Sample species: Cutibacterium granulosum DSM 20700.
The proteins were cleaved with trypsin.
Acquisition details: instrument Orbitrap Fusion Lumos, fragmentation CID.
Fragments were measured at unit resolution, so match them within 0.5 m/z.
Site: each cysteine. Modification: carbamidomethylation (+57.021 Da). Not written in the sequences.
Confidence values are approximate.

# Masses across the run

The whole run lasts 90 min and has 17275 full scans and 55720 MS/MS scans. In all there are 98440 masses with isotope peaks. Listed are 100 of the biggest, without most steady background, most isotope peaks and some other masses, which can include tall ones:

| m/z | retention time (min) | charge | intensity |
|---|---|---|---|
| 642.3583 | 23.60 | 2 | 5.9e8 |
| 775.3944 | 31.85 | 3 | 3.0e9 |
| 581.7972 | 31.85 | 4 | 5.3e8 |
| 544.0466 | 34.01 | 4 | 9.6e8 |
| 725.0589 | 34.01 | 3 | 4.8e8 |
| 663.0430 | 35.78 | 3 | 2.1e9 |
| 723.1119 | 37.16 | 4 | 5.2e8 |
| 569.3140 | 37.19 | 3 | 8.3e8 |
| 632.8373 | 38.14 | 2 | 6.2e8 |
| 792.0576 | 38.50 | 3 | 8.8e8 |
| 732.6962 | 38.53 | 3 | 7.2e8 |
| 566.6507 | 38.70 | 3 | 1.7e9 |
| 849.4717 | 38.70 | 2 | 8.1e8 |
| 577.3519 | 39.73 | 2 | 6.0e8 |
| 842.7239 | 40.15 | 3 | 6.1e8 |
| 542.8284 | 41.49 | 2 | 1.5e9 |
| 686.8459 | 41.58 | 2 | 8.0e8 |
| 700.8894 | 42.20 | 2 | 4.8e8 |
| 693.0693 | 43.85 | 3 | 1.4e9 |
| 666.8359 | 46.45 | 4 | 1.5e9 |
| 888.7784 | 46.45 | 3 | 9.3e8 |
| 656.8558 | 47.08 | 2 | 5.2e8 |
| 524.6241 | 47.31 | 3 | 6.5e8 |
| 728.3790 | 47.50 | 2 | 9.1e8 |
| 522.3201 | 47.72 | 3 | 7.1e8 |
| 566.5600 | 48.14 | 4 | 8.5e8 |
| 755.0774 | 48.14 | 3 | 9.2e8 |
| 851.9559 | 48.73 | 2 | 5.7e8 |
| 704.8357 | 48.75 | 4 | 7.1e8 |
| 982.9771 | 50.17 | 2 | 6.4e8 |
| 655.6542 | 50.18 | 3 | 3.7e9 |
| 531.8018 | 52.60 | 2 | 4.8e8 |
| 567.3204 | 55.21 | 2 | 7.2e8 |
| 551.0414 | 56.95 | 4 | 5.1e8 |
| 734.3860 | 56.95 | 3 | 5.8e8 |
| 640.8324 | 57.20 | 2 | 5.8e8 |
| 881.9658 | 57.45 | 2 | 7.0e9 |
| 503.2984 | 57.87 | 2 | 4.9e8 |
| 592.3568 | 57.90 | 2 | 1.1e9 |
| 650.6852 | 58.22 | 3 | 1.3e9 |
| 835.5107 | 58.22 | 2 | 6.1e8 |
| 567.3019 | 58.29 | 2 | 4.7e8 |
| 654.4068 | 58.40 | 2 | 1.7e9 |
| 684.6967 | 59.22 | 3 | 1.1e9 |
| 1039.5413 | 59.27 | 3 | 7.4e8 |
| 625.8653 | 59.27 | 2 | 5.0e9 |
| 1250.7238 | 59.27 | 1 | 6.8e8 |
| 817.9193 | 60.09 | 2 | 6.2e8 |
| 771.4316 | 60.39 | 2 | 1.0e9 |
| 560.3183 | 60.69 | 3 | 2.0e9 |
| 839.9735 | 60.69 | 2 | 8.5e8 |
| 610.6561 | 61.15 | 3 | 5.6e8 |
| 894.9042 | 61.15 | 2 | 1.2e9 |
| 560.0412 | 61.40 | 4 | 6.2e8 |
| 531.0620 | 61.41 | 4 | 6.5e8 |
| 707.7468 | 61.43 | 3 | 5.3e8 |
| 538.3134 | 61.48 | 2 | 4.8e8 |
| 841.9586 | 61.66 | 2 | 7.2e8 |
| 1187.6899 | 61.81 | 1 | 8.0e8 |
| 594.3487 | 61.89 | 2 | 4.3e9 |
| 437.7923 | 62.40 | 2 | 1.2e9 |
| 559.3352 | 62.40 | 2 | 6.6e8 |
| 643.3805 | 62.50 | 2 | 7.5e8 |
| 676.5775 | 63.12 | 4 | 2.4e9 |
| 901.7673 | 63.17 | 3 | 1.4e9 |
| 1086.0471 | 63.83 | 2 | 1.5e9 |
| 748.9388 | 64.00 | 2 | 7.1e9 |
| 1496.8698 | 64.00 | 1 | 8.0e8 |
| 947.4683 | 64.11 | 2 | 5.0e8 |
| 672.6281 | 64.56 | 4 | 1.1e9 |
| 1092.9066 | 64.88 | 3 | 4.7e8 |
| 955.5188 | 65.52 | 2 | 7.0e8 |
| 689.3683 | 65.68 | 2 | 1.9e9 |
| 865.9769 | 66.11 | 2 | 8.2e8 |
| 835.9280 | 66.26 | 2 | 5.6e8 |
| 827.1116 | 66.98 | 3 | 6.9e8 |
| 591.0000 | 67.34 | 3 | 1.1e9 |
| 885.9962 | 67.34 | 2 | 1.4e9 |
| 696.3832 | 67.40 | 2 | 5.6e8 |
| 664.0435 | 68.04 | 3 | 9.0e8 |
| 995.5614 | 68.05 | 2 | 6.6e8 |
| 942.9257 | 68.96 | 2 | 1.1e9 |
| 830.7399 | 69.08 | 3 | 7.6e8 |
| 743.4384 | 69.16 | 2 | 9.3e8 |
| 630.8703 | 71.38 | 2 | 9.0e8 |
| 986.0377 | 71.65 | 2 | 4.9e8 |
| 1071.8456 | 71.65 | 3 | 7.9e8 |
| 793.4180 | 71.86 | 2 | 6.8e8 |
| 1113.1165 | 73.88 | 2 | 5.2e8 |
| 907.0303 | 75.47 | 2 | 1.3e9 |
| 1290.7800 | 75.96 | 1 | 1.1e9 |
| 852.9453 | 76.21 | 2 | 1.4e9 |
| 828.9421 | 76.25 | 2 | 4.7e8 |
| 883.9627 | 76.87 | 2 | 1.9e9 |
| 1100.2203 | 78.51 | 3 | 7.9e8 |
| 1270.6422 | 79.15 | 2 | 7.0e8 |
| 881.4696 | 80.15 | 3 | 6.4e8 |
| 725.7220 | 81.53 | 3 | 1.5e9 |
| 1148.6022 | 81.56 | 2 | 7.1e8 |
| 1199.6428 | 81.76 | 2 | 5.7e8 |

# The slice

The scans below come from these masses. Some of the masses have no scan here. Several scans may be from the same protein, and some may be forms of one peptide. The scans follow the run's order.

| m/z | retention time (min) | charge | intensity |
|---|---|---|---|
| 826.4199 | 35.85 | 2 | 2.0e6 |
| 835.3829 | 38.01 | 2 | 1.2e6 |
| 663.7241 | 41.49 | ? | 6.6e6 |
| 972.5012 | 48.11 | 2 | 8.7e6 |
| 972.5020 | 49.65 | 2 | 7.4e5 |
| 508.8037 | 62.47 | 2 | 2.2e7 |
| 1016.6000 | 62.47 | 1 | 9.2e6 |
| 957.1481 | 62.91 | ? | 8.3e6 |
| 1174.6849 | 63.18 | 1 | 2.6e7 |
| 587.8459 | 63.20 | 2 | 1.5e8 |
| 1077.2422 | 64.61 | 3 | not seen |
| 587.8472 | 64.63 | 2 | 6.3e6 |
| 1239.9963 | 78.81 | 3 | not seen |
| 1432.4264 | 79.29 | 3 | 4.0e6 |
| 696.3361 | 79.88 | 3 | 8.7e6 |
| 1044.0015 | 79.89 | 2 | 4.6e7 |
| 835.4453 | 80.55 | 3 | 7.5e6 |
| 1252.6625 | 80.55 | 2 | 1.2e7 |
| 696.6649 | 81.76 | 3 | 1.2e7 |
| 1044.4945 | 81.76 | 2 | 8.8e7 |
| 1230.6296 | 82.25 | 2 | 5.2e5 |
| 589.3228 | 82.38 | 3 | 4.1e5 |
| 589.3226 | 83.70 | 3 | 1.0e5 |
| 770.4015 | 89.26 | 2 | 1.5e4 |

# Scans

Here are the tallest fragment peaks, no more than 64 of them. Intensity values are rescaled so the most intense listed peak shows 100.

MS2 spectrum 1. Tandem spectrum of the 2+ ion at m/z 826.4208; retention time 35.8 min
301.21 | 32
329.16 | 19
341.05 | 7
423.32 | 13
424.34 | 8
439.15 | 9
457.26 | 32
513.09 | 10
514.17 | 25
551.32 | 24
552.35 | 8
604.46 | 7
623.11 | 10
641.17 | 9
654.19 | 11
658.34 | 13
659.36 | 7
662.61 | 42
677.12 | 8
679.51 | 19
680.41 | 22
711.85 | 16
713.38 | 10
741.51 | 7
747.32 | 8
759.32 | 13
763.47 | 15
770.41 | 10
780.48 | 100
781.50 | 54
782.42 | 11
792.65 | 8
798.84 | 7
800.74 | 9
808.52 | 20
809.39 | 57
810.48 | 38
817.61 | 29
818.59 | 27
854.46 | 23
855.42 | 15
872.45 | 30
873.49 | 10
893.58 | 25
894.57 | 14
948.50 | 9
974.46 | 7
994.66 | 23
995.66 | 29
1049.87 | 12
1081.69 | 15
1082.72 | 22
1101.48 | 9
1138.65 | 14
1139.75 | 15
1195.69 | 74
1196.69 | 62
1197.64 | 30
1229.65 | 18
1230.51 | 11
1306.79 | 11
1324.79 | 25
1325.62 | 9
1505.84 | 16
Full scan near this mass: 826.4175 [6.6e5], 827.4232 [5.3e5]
Assigned peaks: 301.21 is a4, 329.16 is b4, 423.32 is y3, 439.15 is b5-H2O, 457.26 is b5, 514.17 is b6, 551.32 is y4, 552.35 is y4 isotope, 658.34 is b8, 659.36 is b8 isotope, 662.61 is y12²⁺, 679.51 is y5, 711.85 is y13²⁺, 741.51 is b9-H2O, 759.32 is b9, 763.47 is y6-NH3, 780.48 is y6, 781.50 is y6 isotope, 817.61 is precursor-H2O²⁺, 854.46 is b10-H2O, 872.45 is b10, 873.49 is b10 isotope, 893.58 is y7, 894.57 is y7 isotope, 994.66 is y8, 1081.69 is y9, 1101.48 is b12, 1138.65 is y10, 1195.69 is y11, 1196.69 is y11 isotope, 1229.65 is b13, 1230.51 is b13 isotope, 1505.84 is b15
Possible peptides:
- GGDVQGGSTITQQYIK [0.99]
Protein: Transglycosylase (H641_03612, U1FCC6)

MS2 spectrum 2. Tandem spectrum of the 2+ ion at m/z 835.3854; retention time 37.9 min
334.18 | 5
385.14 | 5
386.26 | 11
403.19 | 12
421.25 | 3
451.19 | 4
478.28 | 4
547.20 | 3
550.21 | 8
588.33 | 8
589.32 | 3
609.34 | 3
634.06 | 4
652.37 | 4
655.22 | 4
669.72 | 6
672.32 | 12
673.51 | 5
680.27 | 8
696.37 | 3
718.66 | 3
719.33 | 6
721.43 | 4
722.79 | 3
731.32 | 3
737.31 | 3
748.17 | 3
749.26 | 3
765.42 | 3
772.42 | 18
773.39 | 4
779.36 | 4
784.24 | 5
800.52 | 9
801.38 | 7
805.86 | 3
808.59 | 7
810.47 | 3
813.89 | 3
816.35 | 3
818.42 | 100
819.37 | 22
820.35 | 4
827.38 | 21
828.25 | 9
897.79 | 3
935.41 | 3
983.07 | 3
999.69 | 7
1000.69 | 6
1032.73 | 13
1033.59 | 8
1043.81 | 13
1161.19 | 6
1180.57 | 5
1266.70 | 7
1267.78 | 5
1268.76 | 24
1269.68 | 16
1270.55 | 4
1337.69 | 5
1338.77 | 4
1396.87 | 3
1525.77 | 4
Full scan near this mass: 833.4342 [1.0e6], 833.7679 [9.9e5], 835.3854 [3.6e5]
Assigned peaks: none
Possible peptides: no peptide assigned

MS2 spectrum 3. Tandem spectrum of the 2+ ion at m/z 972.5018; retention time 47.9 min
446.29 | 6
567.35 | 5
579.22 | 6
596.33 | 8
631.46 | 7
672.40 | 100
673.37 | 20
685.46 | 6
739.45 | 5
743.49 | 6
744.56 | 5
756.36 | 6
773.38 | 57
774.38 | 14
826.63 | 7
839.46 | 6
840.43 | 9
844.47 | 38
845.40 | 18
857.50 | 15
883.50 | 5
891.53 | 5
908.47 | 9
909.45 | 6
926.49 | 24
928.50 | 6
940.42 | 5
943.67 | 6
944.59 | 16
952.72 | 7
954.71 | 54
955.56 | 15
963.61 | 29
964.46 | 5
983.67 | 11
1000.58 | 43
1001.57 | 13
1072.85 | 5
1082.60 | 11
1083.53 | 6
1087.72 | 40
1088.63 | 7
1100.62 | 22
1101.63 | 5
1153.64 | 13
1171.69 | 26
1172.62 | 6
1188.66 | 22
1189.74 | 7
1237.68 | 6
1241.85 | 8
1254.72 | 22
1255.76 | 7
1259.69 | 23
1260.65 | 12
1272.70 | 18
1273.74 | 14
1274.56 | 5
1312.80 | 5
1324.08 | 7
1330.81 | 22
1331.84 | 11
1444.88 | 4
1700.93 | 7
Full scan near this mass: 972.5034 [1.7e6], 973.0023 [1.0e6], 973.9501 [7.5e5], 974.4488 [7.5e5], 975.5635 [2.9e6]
Assigned peaks: 446.29 is y4, 596.33 is b6-H2O, 672.40 is y6, 673.37 is y6 isotope, 685.46 is b7, 739.45 is b8-NH3, 773.38 is y7, 774.38 is y7 isotope, 826.63 is y8-H2O, 839.46 is b9-H2O, 840.43 is b9-NH3, 844.47 is y8, 845.40 is y8 isotope, 857.50 is b9, 908.47 is y19²⁺, 926.49 is b10-H2O or y9-NH3, 943.67 is y9, 944.59 is b10, 963.61 is precursor-H2O²⁺, 983.67 is b11-H2O or y10-NH3, 1000.58 is y10, 1001.57 is b11, 1082.60 is b12-H2O, 1087.72 is y11, 1088.63 is y11 isotope, 1100.62 is b12, 1101.63 is b12 isotope, 1153.64 is b13-H2O, 1171.69 is b13, 1172.62 is b13 isotope, 1188.66 is y12, 1189.74 is y12 isotope, 1254.72 is b14-H2O, 1259.69 is y13, 1260.65 is y13 isotope, 1272.70 is b14, 1273.74 is b14 isotope, 1312.80 is y14-H2O, 1330.81 is y14, 1331.84 is y14 isotope
Possible peptides:
- QVDASIAATSGVATPEDAIK [0.99]
Protein: Dihydroorotate dehydrogenase 2 (H641_03812, U1FC64)

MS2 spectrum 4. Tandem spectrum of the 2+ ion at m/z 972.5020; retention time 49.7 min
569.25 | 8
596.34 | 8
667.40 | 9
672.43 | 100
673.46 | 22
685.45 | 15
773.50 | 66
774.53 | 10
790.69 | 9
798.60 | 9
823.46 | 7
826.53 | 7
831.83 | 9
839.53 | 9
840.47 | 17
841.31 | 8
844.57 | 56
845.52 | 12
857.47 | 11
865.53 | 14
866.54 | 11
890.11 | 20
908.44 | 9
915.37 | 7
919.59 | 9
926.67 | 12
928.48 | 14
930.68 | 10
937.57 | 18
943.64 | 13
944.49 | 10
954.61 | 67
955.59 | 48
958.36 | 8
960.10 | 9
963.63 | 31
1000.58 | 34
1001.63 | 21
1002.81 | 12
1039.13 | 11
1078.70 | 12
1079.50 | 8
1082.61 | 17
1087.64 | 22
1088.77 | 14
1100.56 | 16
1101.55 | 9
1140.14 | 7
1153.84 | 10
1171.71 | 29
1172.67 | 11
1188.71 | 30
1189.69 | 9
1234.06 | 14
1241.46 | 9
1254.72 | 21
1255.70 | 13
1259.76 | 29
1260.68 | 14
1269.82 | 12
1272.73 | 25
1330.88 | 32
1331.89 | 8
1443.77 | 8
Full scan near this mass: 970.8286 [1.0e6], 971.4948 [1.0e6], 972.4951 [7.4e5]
Same precursor as scan 3, but 2 min later. The peaks in common include that scan's y7, y8, y9, y10, y11, y12, y13 and y14.
Assigned peaks: 596.34 is b6-H2O, 667.40 is b7-H2O, 672.43 is y6, 673.46 is y6 isotope, 685.45 is b7, 773.50 is y7, 774.53 is y7 isotope, 826.53 is y8-H2O, 839.53 is b9-H2O, 840.47 is b9-NH3, 841.31 is b9-NH3 isotope, 844.57 is y8, 845.52 is y8 isotope, 857.47 is b9, 943.64 is y9, 963.63 is precursor-H2O²⁺, 1000.58 is y10, 1082.61 is b12-H2O, 1087.64 is y11, 1088.77 is y11 isotope, 1100.56 is b12, 1101.55 is b12 isotope, 1171.71 is b13, 1172.67 is b13 isotope, 1188.71 is y12, 1189.69 is y12 isotope, 1254.72 is b14-H2O, 1259.76 is y13, 1260.68 is y13 isotope, 1272.73 is b14, 1330.88 is y14, 1331.89 is y14 isotope, 1443.77 is y15
Possible peptides:
- QVDASIAATSGVATPEDAIK [0.99]
Protein: Dihydroorotate dehydrogenase 2 (H641_03812, U1FC64)

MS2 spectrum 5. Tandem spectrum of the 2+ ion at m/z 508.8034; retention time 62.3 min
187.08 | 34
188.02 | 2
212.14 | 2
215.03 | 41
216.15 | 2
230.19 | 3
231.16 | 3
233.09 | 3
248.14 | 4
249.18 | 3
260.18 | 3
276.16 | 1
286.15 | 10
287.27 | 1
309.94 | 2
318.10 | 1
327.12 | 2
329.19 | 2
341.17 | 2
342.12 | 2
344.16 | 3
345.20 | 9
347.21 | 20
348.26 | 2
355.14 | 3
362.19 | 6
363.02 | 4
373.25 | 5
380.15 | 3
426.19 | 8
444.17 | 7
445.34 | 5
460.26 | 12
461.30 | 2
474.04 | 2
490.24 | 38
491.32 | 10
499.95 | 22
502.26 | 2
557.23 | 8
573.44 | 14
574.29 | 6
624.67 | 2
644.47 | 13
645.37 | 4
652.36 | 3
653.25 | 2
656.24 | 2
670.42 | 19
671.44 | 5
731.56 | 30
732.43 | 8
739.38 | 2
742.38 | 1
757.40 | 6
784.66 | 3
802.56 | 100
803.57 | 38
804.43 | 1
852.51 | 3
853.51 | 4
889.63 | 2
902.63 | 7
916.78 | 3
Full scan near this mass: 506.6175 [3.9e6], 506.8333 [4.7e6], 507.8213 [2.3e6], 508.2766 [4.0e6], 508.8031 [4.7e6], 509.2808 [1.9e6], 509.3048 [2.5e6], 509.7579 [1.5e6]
Assigned peaks: 187.08 is a2, 215.03 is b2, 260.18 is y2, 286.15 is b3, 345.20 is a4, 347.21 is y3, 355.14 is b4-H2O, 373.25 is b4, 426.19 is b5-H2O, 444.17 is b5, 460.26 is y4, 461.30 is y4 isotope, 499.95 is precursor-H2O²⁺, 557.23 is b6, 573.44 is y5, 574.29 is y5 isotope, 644.47 is y6, 645.37 is y6 isotope, 652.36 is b7-H2O, 653.25 is b7-H2O isotope, 670.42 is b7, 671.44 is b7 isotope, 731.56 is y7, 732.43 is y7 isotope, 757.40 is b8, 802.56 is y8, 803.57 is y8 isotope, 852.51 is b9-H2O
Possible peptides:
- DVASALLSIK [0.99]
Protein: Orotate phosphoribosyltransferase (pyrE, U1F323)

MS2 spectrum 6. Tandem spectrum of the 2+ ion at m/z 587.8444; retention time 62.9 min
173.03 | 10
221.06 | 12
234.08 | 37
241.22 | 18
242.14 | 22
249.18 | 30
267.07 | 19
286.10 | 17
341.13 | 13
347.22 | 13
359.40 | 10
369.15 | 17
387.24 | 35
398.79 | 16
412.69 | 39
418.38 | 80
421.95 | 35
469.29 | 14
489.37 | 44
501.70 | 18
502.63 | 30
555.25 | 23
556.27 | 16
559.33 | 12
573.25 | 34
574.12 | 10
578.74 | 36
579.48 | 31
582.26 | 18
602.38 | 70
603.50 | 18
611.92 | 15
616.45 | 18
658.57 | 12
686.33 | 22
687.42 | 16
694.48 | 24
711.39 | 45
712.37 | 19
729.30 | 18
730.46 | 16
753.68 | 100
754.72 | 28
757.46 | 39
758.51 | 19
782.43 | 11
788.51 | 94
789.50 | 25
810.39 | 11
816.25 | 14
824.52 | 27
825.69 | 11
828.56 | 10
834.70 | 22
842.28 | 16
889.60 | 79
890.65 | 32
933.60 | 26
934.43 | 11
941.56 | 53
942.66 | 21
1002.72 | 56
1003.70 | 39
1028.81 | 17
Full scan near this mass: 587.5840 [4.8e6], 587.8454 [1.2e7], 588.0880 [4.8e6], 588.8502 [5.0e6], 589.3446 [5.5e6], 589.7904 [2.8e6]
Assigned peaks: 173.03 is b2, 234.08 is y2, 286.10 is b3, 347.22 is y3, 369.15 is b4-H2O, 387.24 is b4, 418.38 is y4, 489.37 is y5, 555.25 is b5-H2O, 573.25 is b5, 574.12 is b5 isotope, 578.74 is precursor-H2O²⁺, 602.38 is y6, 603.50 is y6 isotope, 686.33 is b6, 757.46 is b7, 758.51 is b7 isotope, 788.51 is y7, 789.50 is y7 isotope, 810.39 is b8-H2O, 828.56 is b8, 889.60 is y8, 890.65 is y8 isotope, 941.56 is b9, 942.66 is b9 isotope, 1002.72 is y9, 1003.70 is y9 isotope
Possible peptides:
- TALTWIAAISK [0.99]
Protein: Dihydroorotate dehydrogenase 2 (H641_03812, U1FC64)

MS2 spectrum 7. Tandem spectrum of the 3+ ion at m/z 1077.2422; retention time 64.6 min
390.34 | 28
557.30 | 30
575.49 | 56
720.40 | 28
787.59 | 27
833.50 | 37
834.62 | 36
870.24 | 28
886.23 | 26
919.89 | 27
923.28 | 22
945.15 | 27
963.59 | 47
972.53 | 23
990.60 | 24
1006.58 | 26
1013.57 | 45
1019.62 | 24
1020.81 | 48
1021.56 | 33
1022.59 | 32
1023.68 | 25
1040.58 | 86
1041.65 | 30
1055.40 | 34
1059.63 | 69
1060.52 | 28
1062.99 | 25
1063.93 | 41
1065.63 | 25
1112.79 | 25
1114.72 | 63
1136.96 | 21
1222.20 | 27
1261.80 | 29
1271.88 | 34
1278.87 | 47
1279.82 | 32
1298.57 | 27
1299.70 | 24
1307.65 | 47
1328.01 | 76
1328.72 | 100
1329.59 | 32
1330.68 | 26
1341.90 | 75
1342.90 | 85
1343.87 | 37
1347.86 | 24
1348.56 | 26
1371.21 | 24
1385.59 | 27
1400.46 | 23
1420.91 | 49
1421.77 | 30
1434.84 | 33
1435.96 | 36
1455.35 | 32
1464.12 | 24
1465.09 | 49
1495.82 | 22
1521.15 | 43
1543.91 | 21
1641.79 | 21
Assigned peaks: none
Possible peptides: unidentified

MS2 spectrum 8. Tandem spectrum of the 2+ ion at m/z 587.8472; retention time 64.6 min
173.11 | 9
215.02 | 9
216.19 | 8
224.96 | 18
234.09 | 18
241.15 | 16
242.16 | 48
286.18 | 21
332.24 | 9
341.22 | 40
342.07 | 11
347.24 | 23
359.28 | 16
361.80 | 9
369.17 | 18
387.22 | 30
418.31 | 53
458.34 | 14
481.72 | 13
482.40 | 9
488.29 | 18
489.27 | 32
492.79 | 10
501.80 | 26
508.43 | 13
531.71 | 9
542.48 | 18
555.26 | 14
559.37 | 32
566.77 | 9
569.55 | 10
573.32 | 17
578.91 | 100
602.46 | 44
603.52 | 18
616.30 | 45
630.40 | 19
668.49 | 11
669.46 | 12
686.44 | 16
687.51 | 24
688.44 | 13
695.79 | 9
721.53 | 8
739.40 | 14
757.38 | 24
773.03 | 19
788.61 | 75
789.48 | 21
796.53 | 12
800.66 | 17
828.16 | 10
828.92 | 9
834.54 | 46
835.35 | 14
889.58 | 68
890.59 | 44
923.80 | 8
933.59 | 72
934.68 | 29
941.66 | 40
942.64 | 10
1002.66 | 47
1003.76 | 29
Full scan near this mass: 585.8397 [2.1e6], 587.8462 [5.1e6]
The same precursor as scan 6, but 2 min later. The peaks in common include that scan's y2, y3, y4, y5, y6, y7, y8 and y9.
Assigned peaks: 173.11 is b2, 234.09 is y2, 286.18 is b3, 347.24 is y3, 359.28 is a4, 369.17 is b4-H2O, 387.22 is b4, 418.31 is y4, 489.27 is y5, 501.80 is y9²⁺, 555.26 is b5-H2O, 573.32 is b5, 578.91 is precursor-H2O²⁺, 602.46 is y6, 603.52 is y6 isotope, 668.49 is b6-H2O, 686.44 is b6, 739.40 is b7-H2O, 757.38 is b7, 788.61 is y7, 789.48 is y7 isotope, 889.58 is y8, 890.59 is y8 isotope, 941.66 is b9, 942.64 is b9 isotope, 1002.66 is y9, 1003.76 is y9 isotope
Possible peptides:
- TALTWIAAISK [0.99]
Protein: Dihydroorotate dehydrogenase 2 (H641_03812, U1FC64)

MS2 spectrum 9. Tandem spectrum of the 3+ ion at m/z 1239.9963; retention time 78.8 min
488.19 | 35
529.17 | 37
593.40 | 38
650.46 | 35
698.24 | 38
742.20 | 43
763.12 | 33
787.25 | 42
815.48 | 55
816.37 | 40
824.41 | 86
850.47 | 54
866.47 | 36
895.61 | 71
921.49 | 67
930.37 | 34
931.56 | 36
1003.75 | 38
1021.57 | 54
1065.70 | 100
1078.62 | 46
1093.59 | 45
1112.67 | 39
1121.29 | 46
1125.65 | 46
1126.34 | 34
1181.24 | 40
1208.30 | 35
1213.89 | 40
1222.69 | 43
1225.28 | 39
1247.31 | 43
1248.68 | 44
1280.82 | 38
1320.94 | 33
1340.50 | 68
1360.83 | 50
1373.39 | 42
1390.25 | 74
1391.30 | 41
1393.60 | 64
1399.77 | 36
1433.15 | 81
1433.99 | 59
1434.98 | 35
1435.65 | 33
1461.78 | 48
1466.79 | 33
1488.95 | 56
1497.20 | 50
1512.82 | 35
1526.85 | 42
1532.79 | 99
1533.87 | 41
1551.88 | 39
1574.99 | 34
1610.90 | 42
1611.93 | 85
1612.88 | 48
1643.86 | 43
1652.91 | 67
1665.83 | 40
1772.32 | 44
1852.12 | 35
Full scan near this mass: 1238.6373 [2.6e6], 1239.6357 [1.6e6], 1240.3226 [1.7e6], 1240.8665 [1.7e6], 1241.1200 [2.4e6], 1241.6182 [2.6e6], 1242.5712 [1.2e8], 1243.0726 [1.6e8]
Assigned peaks: 824.41 is y8, 895.61 is y9, 1065.70 is y11, 1390.25 is y28²⁺, 1466.79 is y16, 1497.20 is y30²⁺, 1532.79 is y31²⁺, 1551.88 is b32²⁺, 1643.86 is b34²⁺
Possible peptides:
- GLIAEGLATLVTEN[+0.9840]FTHVDVVAGTATAGIAHAALAADR [0.85]
- something unlisted [0.15]
Protein: Orotate phosphoribosyltransferase (pyrE, U1F323)

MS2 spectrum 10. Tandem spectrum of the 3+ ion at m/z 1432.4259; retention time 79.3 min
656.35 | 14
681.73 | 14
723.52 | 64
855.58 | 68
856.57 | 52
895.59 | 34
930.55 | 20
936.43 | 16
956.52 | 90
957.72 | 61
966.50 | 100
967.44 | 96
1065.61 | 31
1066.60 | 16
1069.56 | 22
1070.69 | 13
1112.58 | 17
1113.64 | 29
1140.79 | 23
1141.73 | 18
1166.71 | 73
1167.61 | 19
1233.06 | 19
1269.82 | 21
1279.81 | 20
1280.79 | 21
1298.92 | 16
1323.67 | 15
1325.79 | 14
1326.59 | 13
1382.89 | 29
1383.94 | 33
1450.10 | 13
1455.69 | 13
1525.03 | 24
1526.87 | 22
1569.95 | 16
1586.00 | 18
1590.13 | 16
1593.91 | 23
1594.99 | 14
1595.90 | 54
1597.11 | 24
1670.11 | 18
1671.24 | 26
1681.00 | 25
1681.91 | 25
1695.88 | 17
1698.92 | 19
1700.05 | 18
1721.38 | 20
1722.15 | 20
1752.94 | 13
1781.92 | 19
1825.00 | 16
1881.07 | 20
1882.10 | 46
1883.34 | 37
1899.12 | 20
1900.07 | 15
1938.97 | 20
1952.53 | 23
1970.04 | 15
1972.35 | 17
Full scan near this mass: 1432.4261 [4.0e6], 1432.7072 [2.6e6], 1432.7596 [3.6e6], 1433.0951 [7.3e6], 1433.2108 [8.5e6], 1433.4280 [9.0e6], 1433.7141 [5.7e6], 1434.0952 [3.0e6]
Assigned peaks: 855.58 is y8, 956.52 is y9, 957.72 is y9 isotope, 1069.56 is y10, 1070.69 is y10 isotope, 1112.58 is b10, 1140.79 is y11, 1141.73 is y11 isotope, 1382.89 is y13, 1525.03 is y15, 1595.90 is y16, 1721.38 is b32²⁺, 1752.94 is b16-H2O, 1882.10 is b35-H2O²⁺
Possible peptides:
- GHQAFVQTGWPLFTLSNYPTLIEVAAANQAITPDQLAALK [0.60]
- something unlisted [0.40]
Protein: Orotate phosphoribosyltransferase (pyrE, U1F323), if the peptide is right

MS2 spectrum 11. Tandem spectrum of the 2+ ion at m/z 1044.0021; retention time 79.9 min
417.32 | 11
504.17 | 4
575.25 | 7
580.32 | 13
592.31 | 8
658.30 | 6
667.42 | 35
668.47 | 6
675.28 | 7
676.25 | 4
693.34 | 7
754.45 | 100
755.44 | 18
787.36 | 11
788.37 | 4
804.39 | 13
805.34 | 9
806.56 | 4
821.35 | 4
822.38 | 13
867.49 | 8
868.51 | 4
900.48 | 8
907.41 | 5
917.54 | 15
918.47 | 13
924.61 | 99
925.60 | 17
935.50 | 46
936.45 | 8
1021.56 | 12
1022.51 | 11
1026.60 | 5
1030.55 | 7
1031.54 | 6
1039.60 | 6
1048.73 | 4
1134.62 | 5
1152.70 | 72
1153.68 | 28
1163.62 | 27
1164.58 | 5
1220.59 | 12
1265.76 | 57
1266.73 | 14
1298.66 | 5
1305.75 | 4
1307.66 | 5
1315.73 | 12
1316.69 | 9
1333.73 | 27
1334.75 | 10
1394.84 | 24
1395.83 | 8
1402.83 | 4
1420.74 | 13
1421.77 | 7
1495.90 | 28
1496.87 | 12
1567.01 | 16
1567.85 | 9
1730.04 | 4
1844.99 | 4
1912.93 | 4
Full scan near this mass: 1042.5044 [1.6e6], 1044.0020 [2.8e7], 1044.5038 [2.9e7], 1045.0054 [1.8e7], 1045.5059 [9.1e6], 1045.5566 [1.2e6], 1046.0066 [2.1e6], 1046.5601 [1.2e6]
Assigned peaks: 417.32 is y3, 504.17 is b5-NH3, 575.25 is b6-NH3, 580.32 is y4, 592.31 is b6, 667.42 is y5, 668.47 is y5 isotope, 675.28 is b7-H2O, 693.34 is b7, 754.45 is y6, 755.44 is y6 isotope, 804.39 is b8-H2O, 822.38 is b8, 867.49 is y7, 868.51 is y7 isotope, 917.54 is b9-H2O, 924.61 is y8, 925.60 is y8 isotope, 935.50 is b9, 936.45 is b9 isotope, 1021.56 is y9-H2O, 1030.55 is b10-H2O, 1039.60 is y9, 1048.73 is b10, 1134.62 is y10-H2O, 1152.70 is y10, 1153.68 is y10 isotope, 1163.62 is b11, 1164.58 is b11 isotope, 1220.59 is b12, 1265.76 is y11, 1266.73 is y11 isotope, 1305.75 is a13, 1315.73 is b13-H2O, 1333.73 is b13, 1334.75 is b13 isotope, 1394.84 is y12, 1395.83 is y12 isotope, 1402.83 is b14-H2O, 1420.74 is b14, 1421.77 is b14 isotope, 1495.90 is y13, 1496.87 is y13 isotope, 1567.01 is y14, 1567.85 is y14 isotope, 1730.04 is y15, 1844.99 is y16, 1912.93 is b18
Possible peptides:
- NGADYATEIIDGLSSYLER [0.99]
Protein: Dihydroorotate dehydrogenase 2 (H641_03812, U1FC64)

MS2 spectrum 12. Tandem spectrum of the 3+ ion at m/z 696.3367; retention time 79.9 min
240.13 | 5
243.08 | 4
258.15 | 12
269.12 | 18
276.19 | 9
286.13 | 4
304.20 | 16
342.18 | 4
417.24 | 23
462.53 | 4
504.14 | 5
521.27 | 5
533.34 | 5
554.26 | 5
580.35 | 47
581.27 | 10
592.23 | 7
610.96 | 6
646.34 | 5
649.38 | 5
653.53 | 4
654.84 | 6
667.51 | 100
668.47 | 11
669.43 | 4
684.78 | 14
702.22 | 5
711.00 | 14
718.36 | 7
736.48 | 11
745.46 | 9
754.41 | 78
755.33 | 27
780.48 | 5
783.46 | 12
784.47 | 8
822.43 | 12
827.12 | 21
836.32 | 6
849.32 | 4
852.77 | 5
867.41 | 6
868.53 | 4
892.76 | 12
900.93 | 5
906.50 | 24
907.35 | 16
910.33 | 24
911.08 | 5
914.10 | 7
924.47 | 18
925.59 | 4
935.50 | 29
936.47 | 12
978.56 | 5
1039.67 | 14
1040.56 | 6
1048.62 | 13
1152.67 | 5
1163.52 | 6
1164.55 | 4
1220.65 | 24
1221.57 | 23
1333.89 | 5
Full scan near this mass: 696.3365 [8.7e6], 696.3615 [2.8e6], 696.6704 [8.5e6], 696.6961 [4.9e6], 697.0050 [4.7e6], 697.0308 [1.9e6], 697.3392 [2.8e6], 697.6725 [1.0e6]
The same neutral mass as scan 11, in a different charge state and at about the same time. Recurring here: scan 11's b12, y3, y4, y6, y7, y8, y9 and y10.
Assigned peaks: 243.08 is b3, 286.13 is y2-H2O, 304.20 is y2, 417.24 is y3, 521.27 is b5, 580.35 is y4, 581.27 is y4 isotope, 592.23 is b6, 610.96 is b12²⁺, 649.38 is y5-H2O, 667.51 is y5 or b13²⁺, 711.00 is b14²⁺, 736.48 is y6-H2O, 745.46 is b15-H2O²⁺, 754.41 is y6, 755.33 is y6 isotope, 822.43 is b8, 827.12 is b16-H2O²⁺, 867.41 is y7, 868.53 is y7 isotope, 892.76 is b17²⁺, 906.50 is y8-H2O, 907.35 is y8-H2O isotope, 914.10 is y16-H2O²⁺, 924.47 is y8, 925.59 is y8 isotope, 935.50 is b9, 936.47 is b9 isotope, 1039.67 is y9, 1040.56 is y9 isotope, 1048.62 is b10, 1152.67 is y10, 1163.52 is b11, 1164.55 is b11 isotope, 1220.65 is b12, 1221.57 is b12 isotope
Possible peptides:
- NGADYATEIIDGLSSYLER [0.99]
Protein: Dihydroorotate dehydrogenase 2 (H641_03812, U1FC64)

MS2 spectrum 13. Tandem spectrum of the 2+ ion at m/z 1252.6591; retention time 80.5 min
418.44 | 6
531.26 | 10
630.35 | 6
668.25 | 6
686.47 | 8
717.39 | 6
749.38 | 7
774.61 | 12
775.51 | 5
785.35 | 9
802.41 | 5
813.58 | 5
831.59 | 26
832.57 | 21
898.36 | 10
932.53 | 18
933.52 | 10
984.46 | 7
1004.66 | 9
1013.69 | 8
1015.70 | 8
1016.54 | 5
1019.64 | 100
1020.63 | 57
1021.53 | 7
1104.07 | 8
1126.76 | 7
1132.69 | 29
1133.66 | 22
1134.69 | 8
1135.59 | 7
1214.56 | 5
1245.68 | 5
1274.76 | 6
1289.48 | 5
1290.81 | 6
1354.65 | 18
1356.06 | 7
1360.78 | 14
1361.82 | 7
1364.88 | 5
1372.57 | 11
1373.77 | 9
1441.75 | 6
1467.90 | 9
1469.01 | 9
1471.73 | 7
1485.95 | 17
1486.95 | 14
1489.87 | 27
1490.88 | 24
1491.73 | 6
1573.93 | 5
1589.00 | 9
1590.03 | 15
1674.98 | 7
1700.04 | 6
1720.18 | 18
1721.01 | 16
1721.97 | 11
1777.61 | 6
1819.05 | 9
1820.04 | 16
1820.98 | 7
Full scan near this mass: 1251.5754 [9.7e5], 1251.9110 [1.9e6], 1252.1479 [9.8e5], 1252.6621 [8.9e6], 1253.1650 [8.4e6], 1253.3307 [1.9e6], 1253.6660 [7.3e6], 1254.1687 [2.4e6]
Assigned peaks: 418.44 is y4, 531.26 is y5, 630.35 is y6, 686.47 is b7, 717.39 is y7, 774.61 is y8, 775.51 is y8 isotope, 785.35 is b8, 813.58 is y9-H2O, 831.59 is y9, 898.36 is b9-H2O, 932.53 is y10, 933.52 is y10 isotope, 1015.70 is b10, 1016.54 is b10 isotope, 1019.64 is y11, 1020.63 is y11 isotope, 1126.76 is b11-H2O, 1132.69 is y12, 1133.66 is y12 isotope, 1245.68 is y13, 1354.65 is b13-H2O, 1360.78 is y14, 1361.82 is y14 isotope, 1372.57 is b13, 1373.77 is b13 isotope, 1467.90 is b14-H2O, 1469.01 is b14-H2O isotope, 1471.73 is y15-H2O, 1485.95 is b14, 1486.95 is b14 isotope, 1489.87 is y15, 1490.88 is y15 isotope, 1589.00 is y16, 1720.18 is y17, 1721.01 is y17 isotope, 1819.05 is y18
Possible peptides:
- IELGSSVVMVEDLISTGGSVIEAAK [0.99]
Protein: Orotate phosphoribosyltransferase (pyrE, U1F323)

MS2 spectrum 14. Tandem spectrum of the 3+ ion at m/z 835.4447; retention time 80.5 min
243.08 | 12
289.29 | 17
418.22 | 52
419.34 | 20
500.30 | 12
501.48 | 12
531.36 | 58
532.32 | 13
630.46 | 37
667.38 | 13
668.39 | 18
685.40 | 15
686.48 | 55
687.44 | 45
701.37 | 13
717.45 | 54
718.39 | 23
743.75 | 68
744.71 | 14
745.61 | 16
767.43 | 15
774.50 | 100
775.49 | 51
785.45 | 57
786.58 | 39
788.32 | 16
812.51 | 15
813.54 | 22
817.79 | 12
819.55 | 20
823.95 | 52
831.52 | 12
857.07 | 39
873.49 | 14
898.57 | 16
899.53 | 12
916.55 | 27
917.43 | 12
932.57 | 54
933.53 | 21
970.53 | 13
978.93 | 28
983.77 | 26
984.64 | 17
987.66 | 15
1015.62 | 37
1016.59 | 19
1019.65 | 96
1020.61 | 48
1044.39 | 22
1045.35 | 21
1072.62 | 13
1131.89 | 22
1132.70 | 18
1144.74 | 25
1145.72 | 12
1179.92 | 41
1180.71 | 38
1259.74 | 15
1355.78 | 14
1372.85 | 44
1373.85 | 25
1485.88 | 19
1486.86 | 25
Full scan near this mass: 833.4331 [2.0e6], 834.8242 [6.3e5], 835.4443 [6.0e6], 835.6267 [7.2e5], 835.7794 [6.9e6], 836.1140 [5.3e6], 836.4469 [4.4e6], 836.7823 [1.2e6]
Same neutral mass as scan 13, at another charge and at about the same time. The peaks in common include scan 13's y4, y5, y6, y7, y8, y9, y10 and y11.
Assigned peaks: 243.08 is b2, 289.29 is y3, 418.22 is y4, 419.34 is y4 isotope, 500.30 is b5, 531.36 is y5, 532.32 is y5 isotope, 630.46 is y6, 668.39 is b7-H2O, 686.48 is b7, 717.45 is y7, 718.39 is y7 isotope, 743.75 is b14²⁺, 745.61 is y15²⁺, 767.43 is b8-H2O, 774.50 is y8, 775.49 is y8 isotope, 785.45 is b8, 813.54 is y9-H2O, 831.52 is y9, 857.07 is b17-H2O²⁺, 898.57 is b9-H2O, 916.55 is b9, 917.43 is b9 isotope, 932.57 is y10, 933.53 is y10 isotope, 987.66 is b20²⁺ or a10, 1015.62 is b10, 1016.59 is b10 isotope, 1019.65 is y11, 1020.61 is y11 isotope, 1044.39 is b21²⁺, 1131.89 is y23²⁺, 1144.74 is b11, 1145.72 is b11 isotope, 1179.92 is b24²⁺, 1259.74 is b12, 1372.85 is b13, 1373.85 is b13 isotope, 1485.88 is b14
Possible peptides:
- IELGSSVVMVEDLISTGGSVIEAAK [0.99]
Protein: Orotate phosphoribosyltransferase (pyrE, U1F323)

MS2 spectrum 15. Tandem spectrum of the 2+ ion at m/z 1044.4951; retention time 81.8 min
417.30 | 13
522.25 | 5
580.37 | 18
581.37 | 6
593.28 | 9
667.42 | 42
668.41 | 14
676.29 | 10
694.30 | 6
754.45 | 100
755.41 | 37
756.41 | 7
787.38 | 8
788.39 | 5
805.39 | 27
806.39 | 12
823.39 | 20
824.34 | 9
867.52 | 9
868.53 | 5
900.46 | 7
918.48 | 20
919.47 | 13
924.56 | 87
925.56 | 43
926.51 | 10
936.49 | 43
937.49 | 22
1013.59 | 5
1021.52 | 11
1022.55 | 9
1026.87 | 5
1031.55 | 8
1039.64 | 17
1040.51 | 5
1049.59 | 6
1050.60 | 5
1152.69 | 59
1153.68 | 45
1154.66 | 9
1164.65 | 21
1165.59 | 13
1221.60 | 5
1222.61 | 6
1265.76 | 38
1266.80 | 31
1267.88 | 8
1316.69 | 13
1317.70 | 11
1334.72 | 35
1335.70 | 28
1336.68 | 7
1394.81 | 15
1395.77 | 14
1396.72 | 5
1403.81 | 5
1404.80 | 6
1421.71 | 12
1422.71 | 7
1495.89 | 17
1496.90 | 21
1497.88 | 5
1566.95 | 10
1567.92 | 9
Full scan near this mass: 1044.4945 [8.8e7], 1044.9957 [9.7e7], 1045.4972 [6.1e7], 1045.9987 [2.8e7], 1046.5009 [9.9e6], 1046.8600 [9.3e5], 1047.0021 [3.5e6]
Compared with scan 11, the neutral mass is about 0.99 Da heavier. Recurring here: that scan's y7, y8, y9, y10, y11, y12, y13 and y14.
Assigned peaks: 417.30 is y3, 522.25 is b5, 580.37 is y4, 581.37 is y4 isotope, 593.28 is b6, 667.42 is y5, 668.41 is y5 isotope, 676.29 is b7-H2O, 694.30 is b7, 754.45 is y6, 755.41 is y6 isotope, 805.39 is b8-H2O, 823.39 is b8, 824.34 is b8 isotope, 867.52 is y7, 868.53 is y7 isotope, 918.48 is b9-H2O, 924.56 is y8, 925.56 is y8 isotope, 936.49 is b9, 937.49 is b9 isotope, 1021.52 is a10 or y9-H2O, 1031.55 is b10-H2O, 1039.64 is y9, 1040.51 is y9 isotope, 1049.59 is b10, 1152.69 is y10, 1153.68 is y10 isotope, 1164.65 is b11, 1165.59 is b11 isotope, 1221.60 is b12, 1265.76 is y11, 1266.80 is y11 isotope, 1316.69 is b13-H2O, 1334.72 is b13, 1335.70 is b13 isotope, 1394.81 is y12, 1395.77 is y12 isotope, 1403.81 is b14-H2O, 1404.80 is b14-NH3, 1421.71 is b14, 1422.71 is b14 isotope, 1495.89 is y13, 1566.95 is y14, 1567.92 is y14 isotope
Possible peptides:
- N[+0.9840]GADYATEIIDGLSSYLER [0.98]
Protein: Dihydroorotate dehydrogenase 2 (H641_03812, U1FC64)

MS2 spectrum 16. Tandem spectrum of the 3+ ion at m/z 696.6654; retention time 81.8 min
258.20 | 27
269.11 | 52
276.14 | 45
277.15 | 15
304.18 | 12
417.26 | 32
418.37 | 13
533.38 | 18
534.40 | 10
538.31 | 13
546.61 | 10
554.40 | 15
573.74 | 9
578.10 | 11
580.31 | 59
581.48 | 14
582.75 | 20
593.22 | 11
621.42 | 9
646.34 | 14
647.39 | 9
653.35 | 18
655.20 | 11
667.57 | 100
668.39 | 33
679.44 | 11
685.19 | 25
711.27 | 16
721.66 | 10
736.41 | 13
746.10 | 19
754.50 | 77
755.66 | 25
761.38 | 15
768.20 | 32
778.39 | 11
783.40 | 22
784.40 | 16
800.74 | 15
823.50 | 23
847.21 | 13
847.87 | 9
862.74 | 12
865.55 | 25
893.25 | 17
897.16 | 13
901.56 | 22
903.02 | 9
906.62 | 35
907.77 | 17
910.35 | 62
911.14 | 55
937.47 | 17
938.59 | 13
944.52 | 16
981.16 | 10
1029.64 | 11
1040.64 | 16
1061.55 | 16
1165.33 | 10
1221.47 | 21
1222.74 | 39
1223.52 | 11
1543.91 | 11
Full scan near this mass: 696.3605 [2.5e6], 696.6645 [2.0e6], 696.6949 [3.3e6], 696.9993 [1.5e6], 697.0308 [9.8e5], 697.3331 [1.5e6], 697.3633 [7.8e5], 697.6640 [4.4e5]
The same neutral mass as scan 15, in a different charge state and at about the same time. Shared peaks include that scan's b6, b8, b12, y3, y4, y5 and y6.
Assigned peaks: 304.18 is y2, 417.26 is y3, 580.31 is y4, 581.48 is y4 isotope, 582.75 is b11²⁺, 593.22 is b6, 667.57 is y5, 668.39 is y5 isotope, 711.27 is b14²⁺, 736.41 is y6-H2O, 746.10 is b15-H2O²⁺, 754.50 is y6, 755.66 is y6 isotope, 823.50 is b8, 865.55 is y15²⁺, 893.25 is b17²⁺, 1221.47 is b12
Possible peptides:
- N[+0.9840]GADYATEIIDGLSSYLER [0.90]
Protein: Dihydroorotate dehydrogenase 2 (H641_03812, U1FC64)

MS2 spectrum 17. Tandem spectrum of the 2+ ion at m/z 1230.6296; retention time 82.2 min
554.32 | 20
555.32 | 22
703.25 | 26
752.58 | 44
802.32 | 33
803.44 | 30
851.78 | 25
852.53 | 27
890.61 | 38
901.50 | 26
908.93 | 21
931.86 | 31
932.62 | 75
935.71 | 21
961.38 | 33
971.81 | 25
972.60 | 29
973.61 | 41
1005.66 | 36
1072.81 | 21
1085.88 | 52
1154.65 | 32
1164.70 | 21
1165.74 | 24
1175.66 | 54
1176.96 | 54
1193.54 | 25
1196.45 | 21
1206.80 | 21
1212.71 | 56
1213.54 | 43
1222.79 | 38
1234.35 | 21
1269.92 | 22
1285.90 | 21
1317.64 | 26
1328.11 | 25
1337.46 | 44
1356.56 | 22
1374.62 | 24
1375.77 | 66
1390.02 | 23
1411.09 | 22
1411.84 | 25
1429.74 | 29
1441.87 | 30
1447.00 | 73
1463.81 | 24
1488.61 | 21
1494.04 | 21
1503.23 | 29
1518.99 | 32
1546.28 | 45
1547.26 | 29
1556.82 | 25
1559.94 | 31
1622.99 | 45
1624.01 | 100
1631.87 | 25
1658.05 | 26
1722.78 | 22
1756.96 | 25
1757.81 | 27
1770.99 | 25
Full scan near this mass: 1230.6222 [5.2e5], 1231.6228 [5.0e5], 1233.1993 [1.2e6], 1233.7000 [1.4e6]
Assigned peaks: 890.61 is y8, 1154.65 is b10-H2O, 1175.66 is y11, 1285.90 is b11, 1441.87 is b13, 1518.99 is y14, 1631.87 is y15, 1658.05 is b15
Possible peptides:
- FLQPDIDIETLGVESGVWLSNK [0.90]
Protein: Dihydroorotate dehydrogenase 2 (H641_03812, U1FC64)

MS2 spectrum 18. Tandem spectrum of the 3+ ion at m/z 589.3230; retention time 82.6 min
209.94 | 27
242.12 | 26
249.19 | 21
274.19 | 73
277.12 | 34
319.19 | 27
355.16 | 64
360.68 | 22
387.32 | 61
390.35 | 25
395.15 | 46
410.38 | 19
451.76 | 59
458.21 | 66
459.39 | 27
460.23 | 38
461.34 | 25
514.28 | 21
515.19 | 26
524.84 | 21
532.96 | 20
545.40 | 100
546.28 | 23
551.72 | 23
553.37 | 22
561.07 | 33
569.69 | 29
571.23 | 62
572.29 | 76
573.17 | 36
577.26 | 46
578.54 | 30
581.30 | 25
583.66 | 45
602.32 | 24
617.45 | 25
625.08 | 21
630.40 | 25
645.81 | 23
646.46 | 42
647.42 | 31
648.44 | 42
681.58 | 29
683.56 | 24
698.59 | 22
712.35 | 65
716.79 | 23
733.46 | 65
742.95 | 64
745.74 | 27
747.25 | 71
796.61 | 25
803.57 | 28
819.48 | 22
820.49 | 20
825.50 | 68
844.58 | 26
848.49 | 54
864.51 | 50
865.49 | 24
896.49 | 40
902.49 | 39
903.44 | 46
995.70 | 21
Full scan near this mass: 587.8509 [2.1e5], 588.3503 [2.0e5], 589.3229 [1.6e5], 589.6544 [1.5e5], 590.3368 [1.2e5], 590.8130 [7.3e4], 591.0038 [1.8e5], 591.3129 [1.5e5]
Assigned peaks: 249.19 is a2, 274.19 is y2, 277.12 is b2, 387.32 is y3, 390.35 is b3, 451.76 is b9²⁺, 458.21 is y4, 459.39 is y4 isotope, 545.40 is y5, 546.28 is y5 isotope, 561.07 is b11²⁺, 583.66 is precursor-H2O³⁺, 602.32 is b12-H2O²⁺, 625.08 is y12²⁺, 645.81 is b13-H2O²⁺, 646.46 is y6, 681.58 is b14-H2O²⁺, 733.46 is y7, 745.74 is y15²⁺, 747.25 is b15²⁺, 796.61 is b16²⁺, 803.57 is b8, 864.51 is y8, 865.49 is y8 isotope, 902.49 is b9
Possible peptides:
- YILAGADVVMSTSALVR [0.99]
Protein: Dihydroorotate dehydrogenase 2 (H641_03812, U1FC64)

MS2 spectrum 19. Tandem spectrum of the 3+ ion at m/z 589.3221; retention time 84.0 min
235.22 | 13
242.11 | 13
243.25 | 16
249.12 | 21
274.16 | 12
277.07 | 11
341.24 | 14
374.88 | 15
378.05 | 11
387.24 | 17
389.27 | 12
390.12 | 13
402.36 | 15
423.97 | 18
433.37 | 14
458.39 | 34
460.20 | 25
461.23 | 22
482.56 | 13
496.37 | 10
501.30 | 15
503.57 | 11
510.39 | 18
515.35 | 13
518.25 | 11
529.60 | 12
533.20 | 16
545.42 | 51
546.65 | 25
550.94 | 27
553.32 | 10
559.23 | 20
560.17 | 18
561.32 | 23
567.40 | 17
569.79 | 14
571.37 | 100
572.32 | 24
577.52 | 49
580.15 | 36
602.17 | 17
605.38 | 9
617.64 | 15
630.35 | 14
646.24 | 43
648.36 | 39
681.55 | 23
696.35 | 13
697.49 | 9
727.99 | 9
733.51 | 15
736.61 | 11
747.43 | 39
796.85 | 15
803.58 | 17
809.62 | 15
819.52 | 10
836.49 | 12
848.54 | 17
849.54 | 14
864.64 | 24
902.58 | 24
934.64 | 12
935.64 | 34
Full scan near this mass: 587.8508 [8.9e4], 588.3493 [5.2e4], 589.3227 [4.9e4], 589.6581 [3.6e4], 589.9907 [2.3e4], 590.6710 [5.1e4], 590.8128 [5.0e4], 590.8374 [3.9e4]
Same precursor as scan 18. Recurring here: scan 18's b8, b9, y2, y3, y4, y5, y7 and y8.
Assigned peaks: 274.16 is y2, 387.24 is y3, 402.36 is b8²⁺, 458.39 is y4, 482.56 is y9²⁺, 518.25 is b5, 545.42 is y5, 571.37 is b6-H2O, 572.32 is b6-H2O isotope, 646.24 is y6 or b13-H2O²⁺, 733.51 is y7, 803.58 is b8, 864.64 is y8, 902.58 is b9
Possible peptides:
- YILAGADVVMSTSALVR [0.99]
Protein: Dihydroorotate dehydrogenase 2 (H641_03812, U1FC64)

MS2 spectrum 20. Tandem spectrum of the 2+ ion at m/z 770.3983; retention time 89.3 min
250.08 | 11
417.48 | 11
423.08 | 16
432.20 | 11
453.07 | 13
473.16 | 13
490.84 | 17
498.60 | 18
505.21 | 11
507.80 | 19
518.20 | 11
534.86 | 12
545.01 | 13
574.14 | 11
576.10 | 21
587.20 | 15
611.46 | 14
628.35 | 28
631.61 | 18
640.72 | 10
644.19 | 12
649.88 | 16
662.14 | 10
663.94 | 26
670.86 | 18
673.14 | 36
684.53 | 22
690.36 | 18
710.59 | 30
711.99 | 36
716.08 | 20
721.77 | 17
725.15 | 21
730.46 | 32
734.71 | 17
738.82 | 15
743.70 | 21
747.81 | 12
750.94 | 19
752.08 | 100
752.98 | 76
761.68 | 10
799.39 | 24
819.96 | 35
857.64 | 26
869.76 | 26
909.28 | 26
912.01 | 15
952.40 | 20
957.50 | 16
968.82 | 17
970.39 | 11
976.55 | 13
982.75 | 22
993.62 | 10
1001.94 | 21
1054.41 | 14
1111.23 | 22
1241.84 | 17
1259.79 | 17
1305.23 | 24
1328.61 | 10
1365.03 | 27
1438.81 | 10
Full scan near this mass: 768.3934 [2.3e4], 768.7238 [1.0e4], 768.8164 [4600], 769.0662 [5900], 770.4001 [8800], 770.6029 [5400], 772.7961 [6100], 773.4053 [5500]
Assigned peaks: none
Possible peptides: none found

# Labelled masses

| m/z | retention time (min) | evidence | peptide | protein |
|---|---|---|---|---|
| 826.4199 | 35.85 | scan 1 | GGDVQGGSTITQQYIK | Transglycosylase (U1FCC6) |
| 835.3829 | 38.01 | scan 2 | unknown | - |
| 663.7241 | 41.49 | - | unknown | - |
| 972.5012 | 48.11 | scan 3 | QVDASIAATSGVATPEDAIK | Dihydroorotate dehydrogenase 2 (U1FC64) |
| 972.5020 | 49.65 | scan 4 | QVDASIAATSGVATPEDAIK | Dihydroorotate dehydrogenase 2 (U1FC64) |
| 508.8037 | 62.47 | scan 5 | DVASALLSIK | pyrE |
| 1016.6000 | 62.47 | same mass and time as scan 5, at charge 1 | DVASALLSIK | pyrE |
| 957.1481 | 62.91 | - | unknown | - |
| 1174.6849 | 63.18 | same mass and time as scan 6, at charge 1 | TALTWIAAISK | Dihydroorotate dehydrogenase 2 (U1FC64) |
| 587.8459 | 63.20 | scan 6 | TALTWIAAISK | Dihydroorotate dehydrogenase 2 (U1FC64) |
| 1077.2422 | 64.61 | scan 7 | unknown | - |
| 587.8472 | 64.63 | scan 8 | TALTWIAAISK | Dihydroorotate dehydrogenase 2 (U1FC64) |
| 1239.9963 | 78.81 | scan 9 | GLIAEGLATLVTEN[+0.9840]FTHVDVVAGTATAGIAHAALAADR | pyrE |
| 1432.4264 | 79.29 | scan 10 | GHQAFVQTGWPLFTLSNYPTLIEVAAANQAITPDQLAALK (uncertain) | pyrE, if the peptide is right |
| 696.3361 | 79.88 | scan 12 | NGADYATEIIDGLSSYLER | Dihydroorotate dehydrogenase 2 (U1FC64) |
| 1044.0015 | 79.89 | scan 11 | NGADYATEIIDGLSSYLER | Dihydroorotate dehydrogenase 2 (U1FC64) |
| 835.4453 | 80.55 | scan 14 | IELGSSVVMVEDLISTGGSVIEAAK | pyrE |
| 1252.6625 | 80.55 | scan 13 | IELGSSVVMVEDLISTGGSVIEAAK | pyrE |
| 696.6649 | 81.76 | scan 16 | N[+0.9840]GADYATEIIDGLSSYLER | Dihydroorotate dehydrogenase 2 (U1FC64) |
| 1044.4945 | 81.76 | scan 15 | N[+0.9840]GADYATEIIDGLSSYLER | Dihydroorotate dehydrogenase 2 (U1FC64) |
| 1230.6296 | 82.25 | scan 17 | FLQPDIDIETLGVESGVWLSNK | Dihydroorotate dehydrogenase 2 (U1FC64) |
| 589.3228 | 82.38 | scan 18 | YILAGADVVMSTSALVR | Dihydroorotate dehydrogenase 2 (U1FC64) |
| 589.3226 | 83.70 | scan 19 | YILAGADVVMSTSALVR | Dihydroorotate dehydrogenase 2 (U1FC64) |
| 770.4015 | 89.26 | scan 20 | unknown | - |

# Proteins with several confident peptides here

- Scans 3, 4, 6, 8, 11, 12, 15, 16, 17, 18 and 19: 5 peptides of Dihydroorotate dehydrogenase 2 (H641_03812, U1FC64). These scans cover residues 202-223 and 228-294 of its 337 residues.
- Scans 5, 9, 13 and 14: 3 peptides of Orotate phosphoribosyltransferase (pyrE, U1F323). These scans cover residues 11-20, 55-92 and 117-141 of its 216 residues. Scan 10 may belong here too.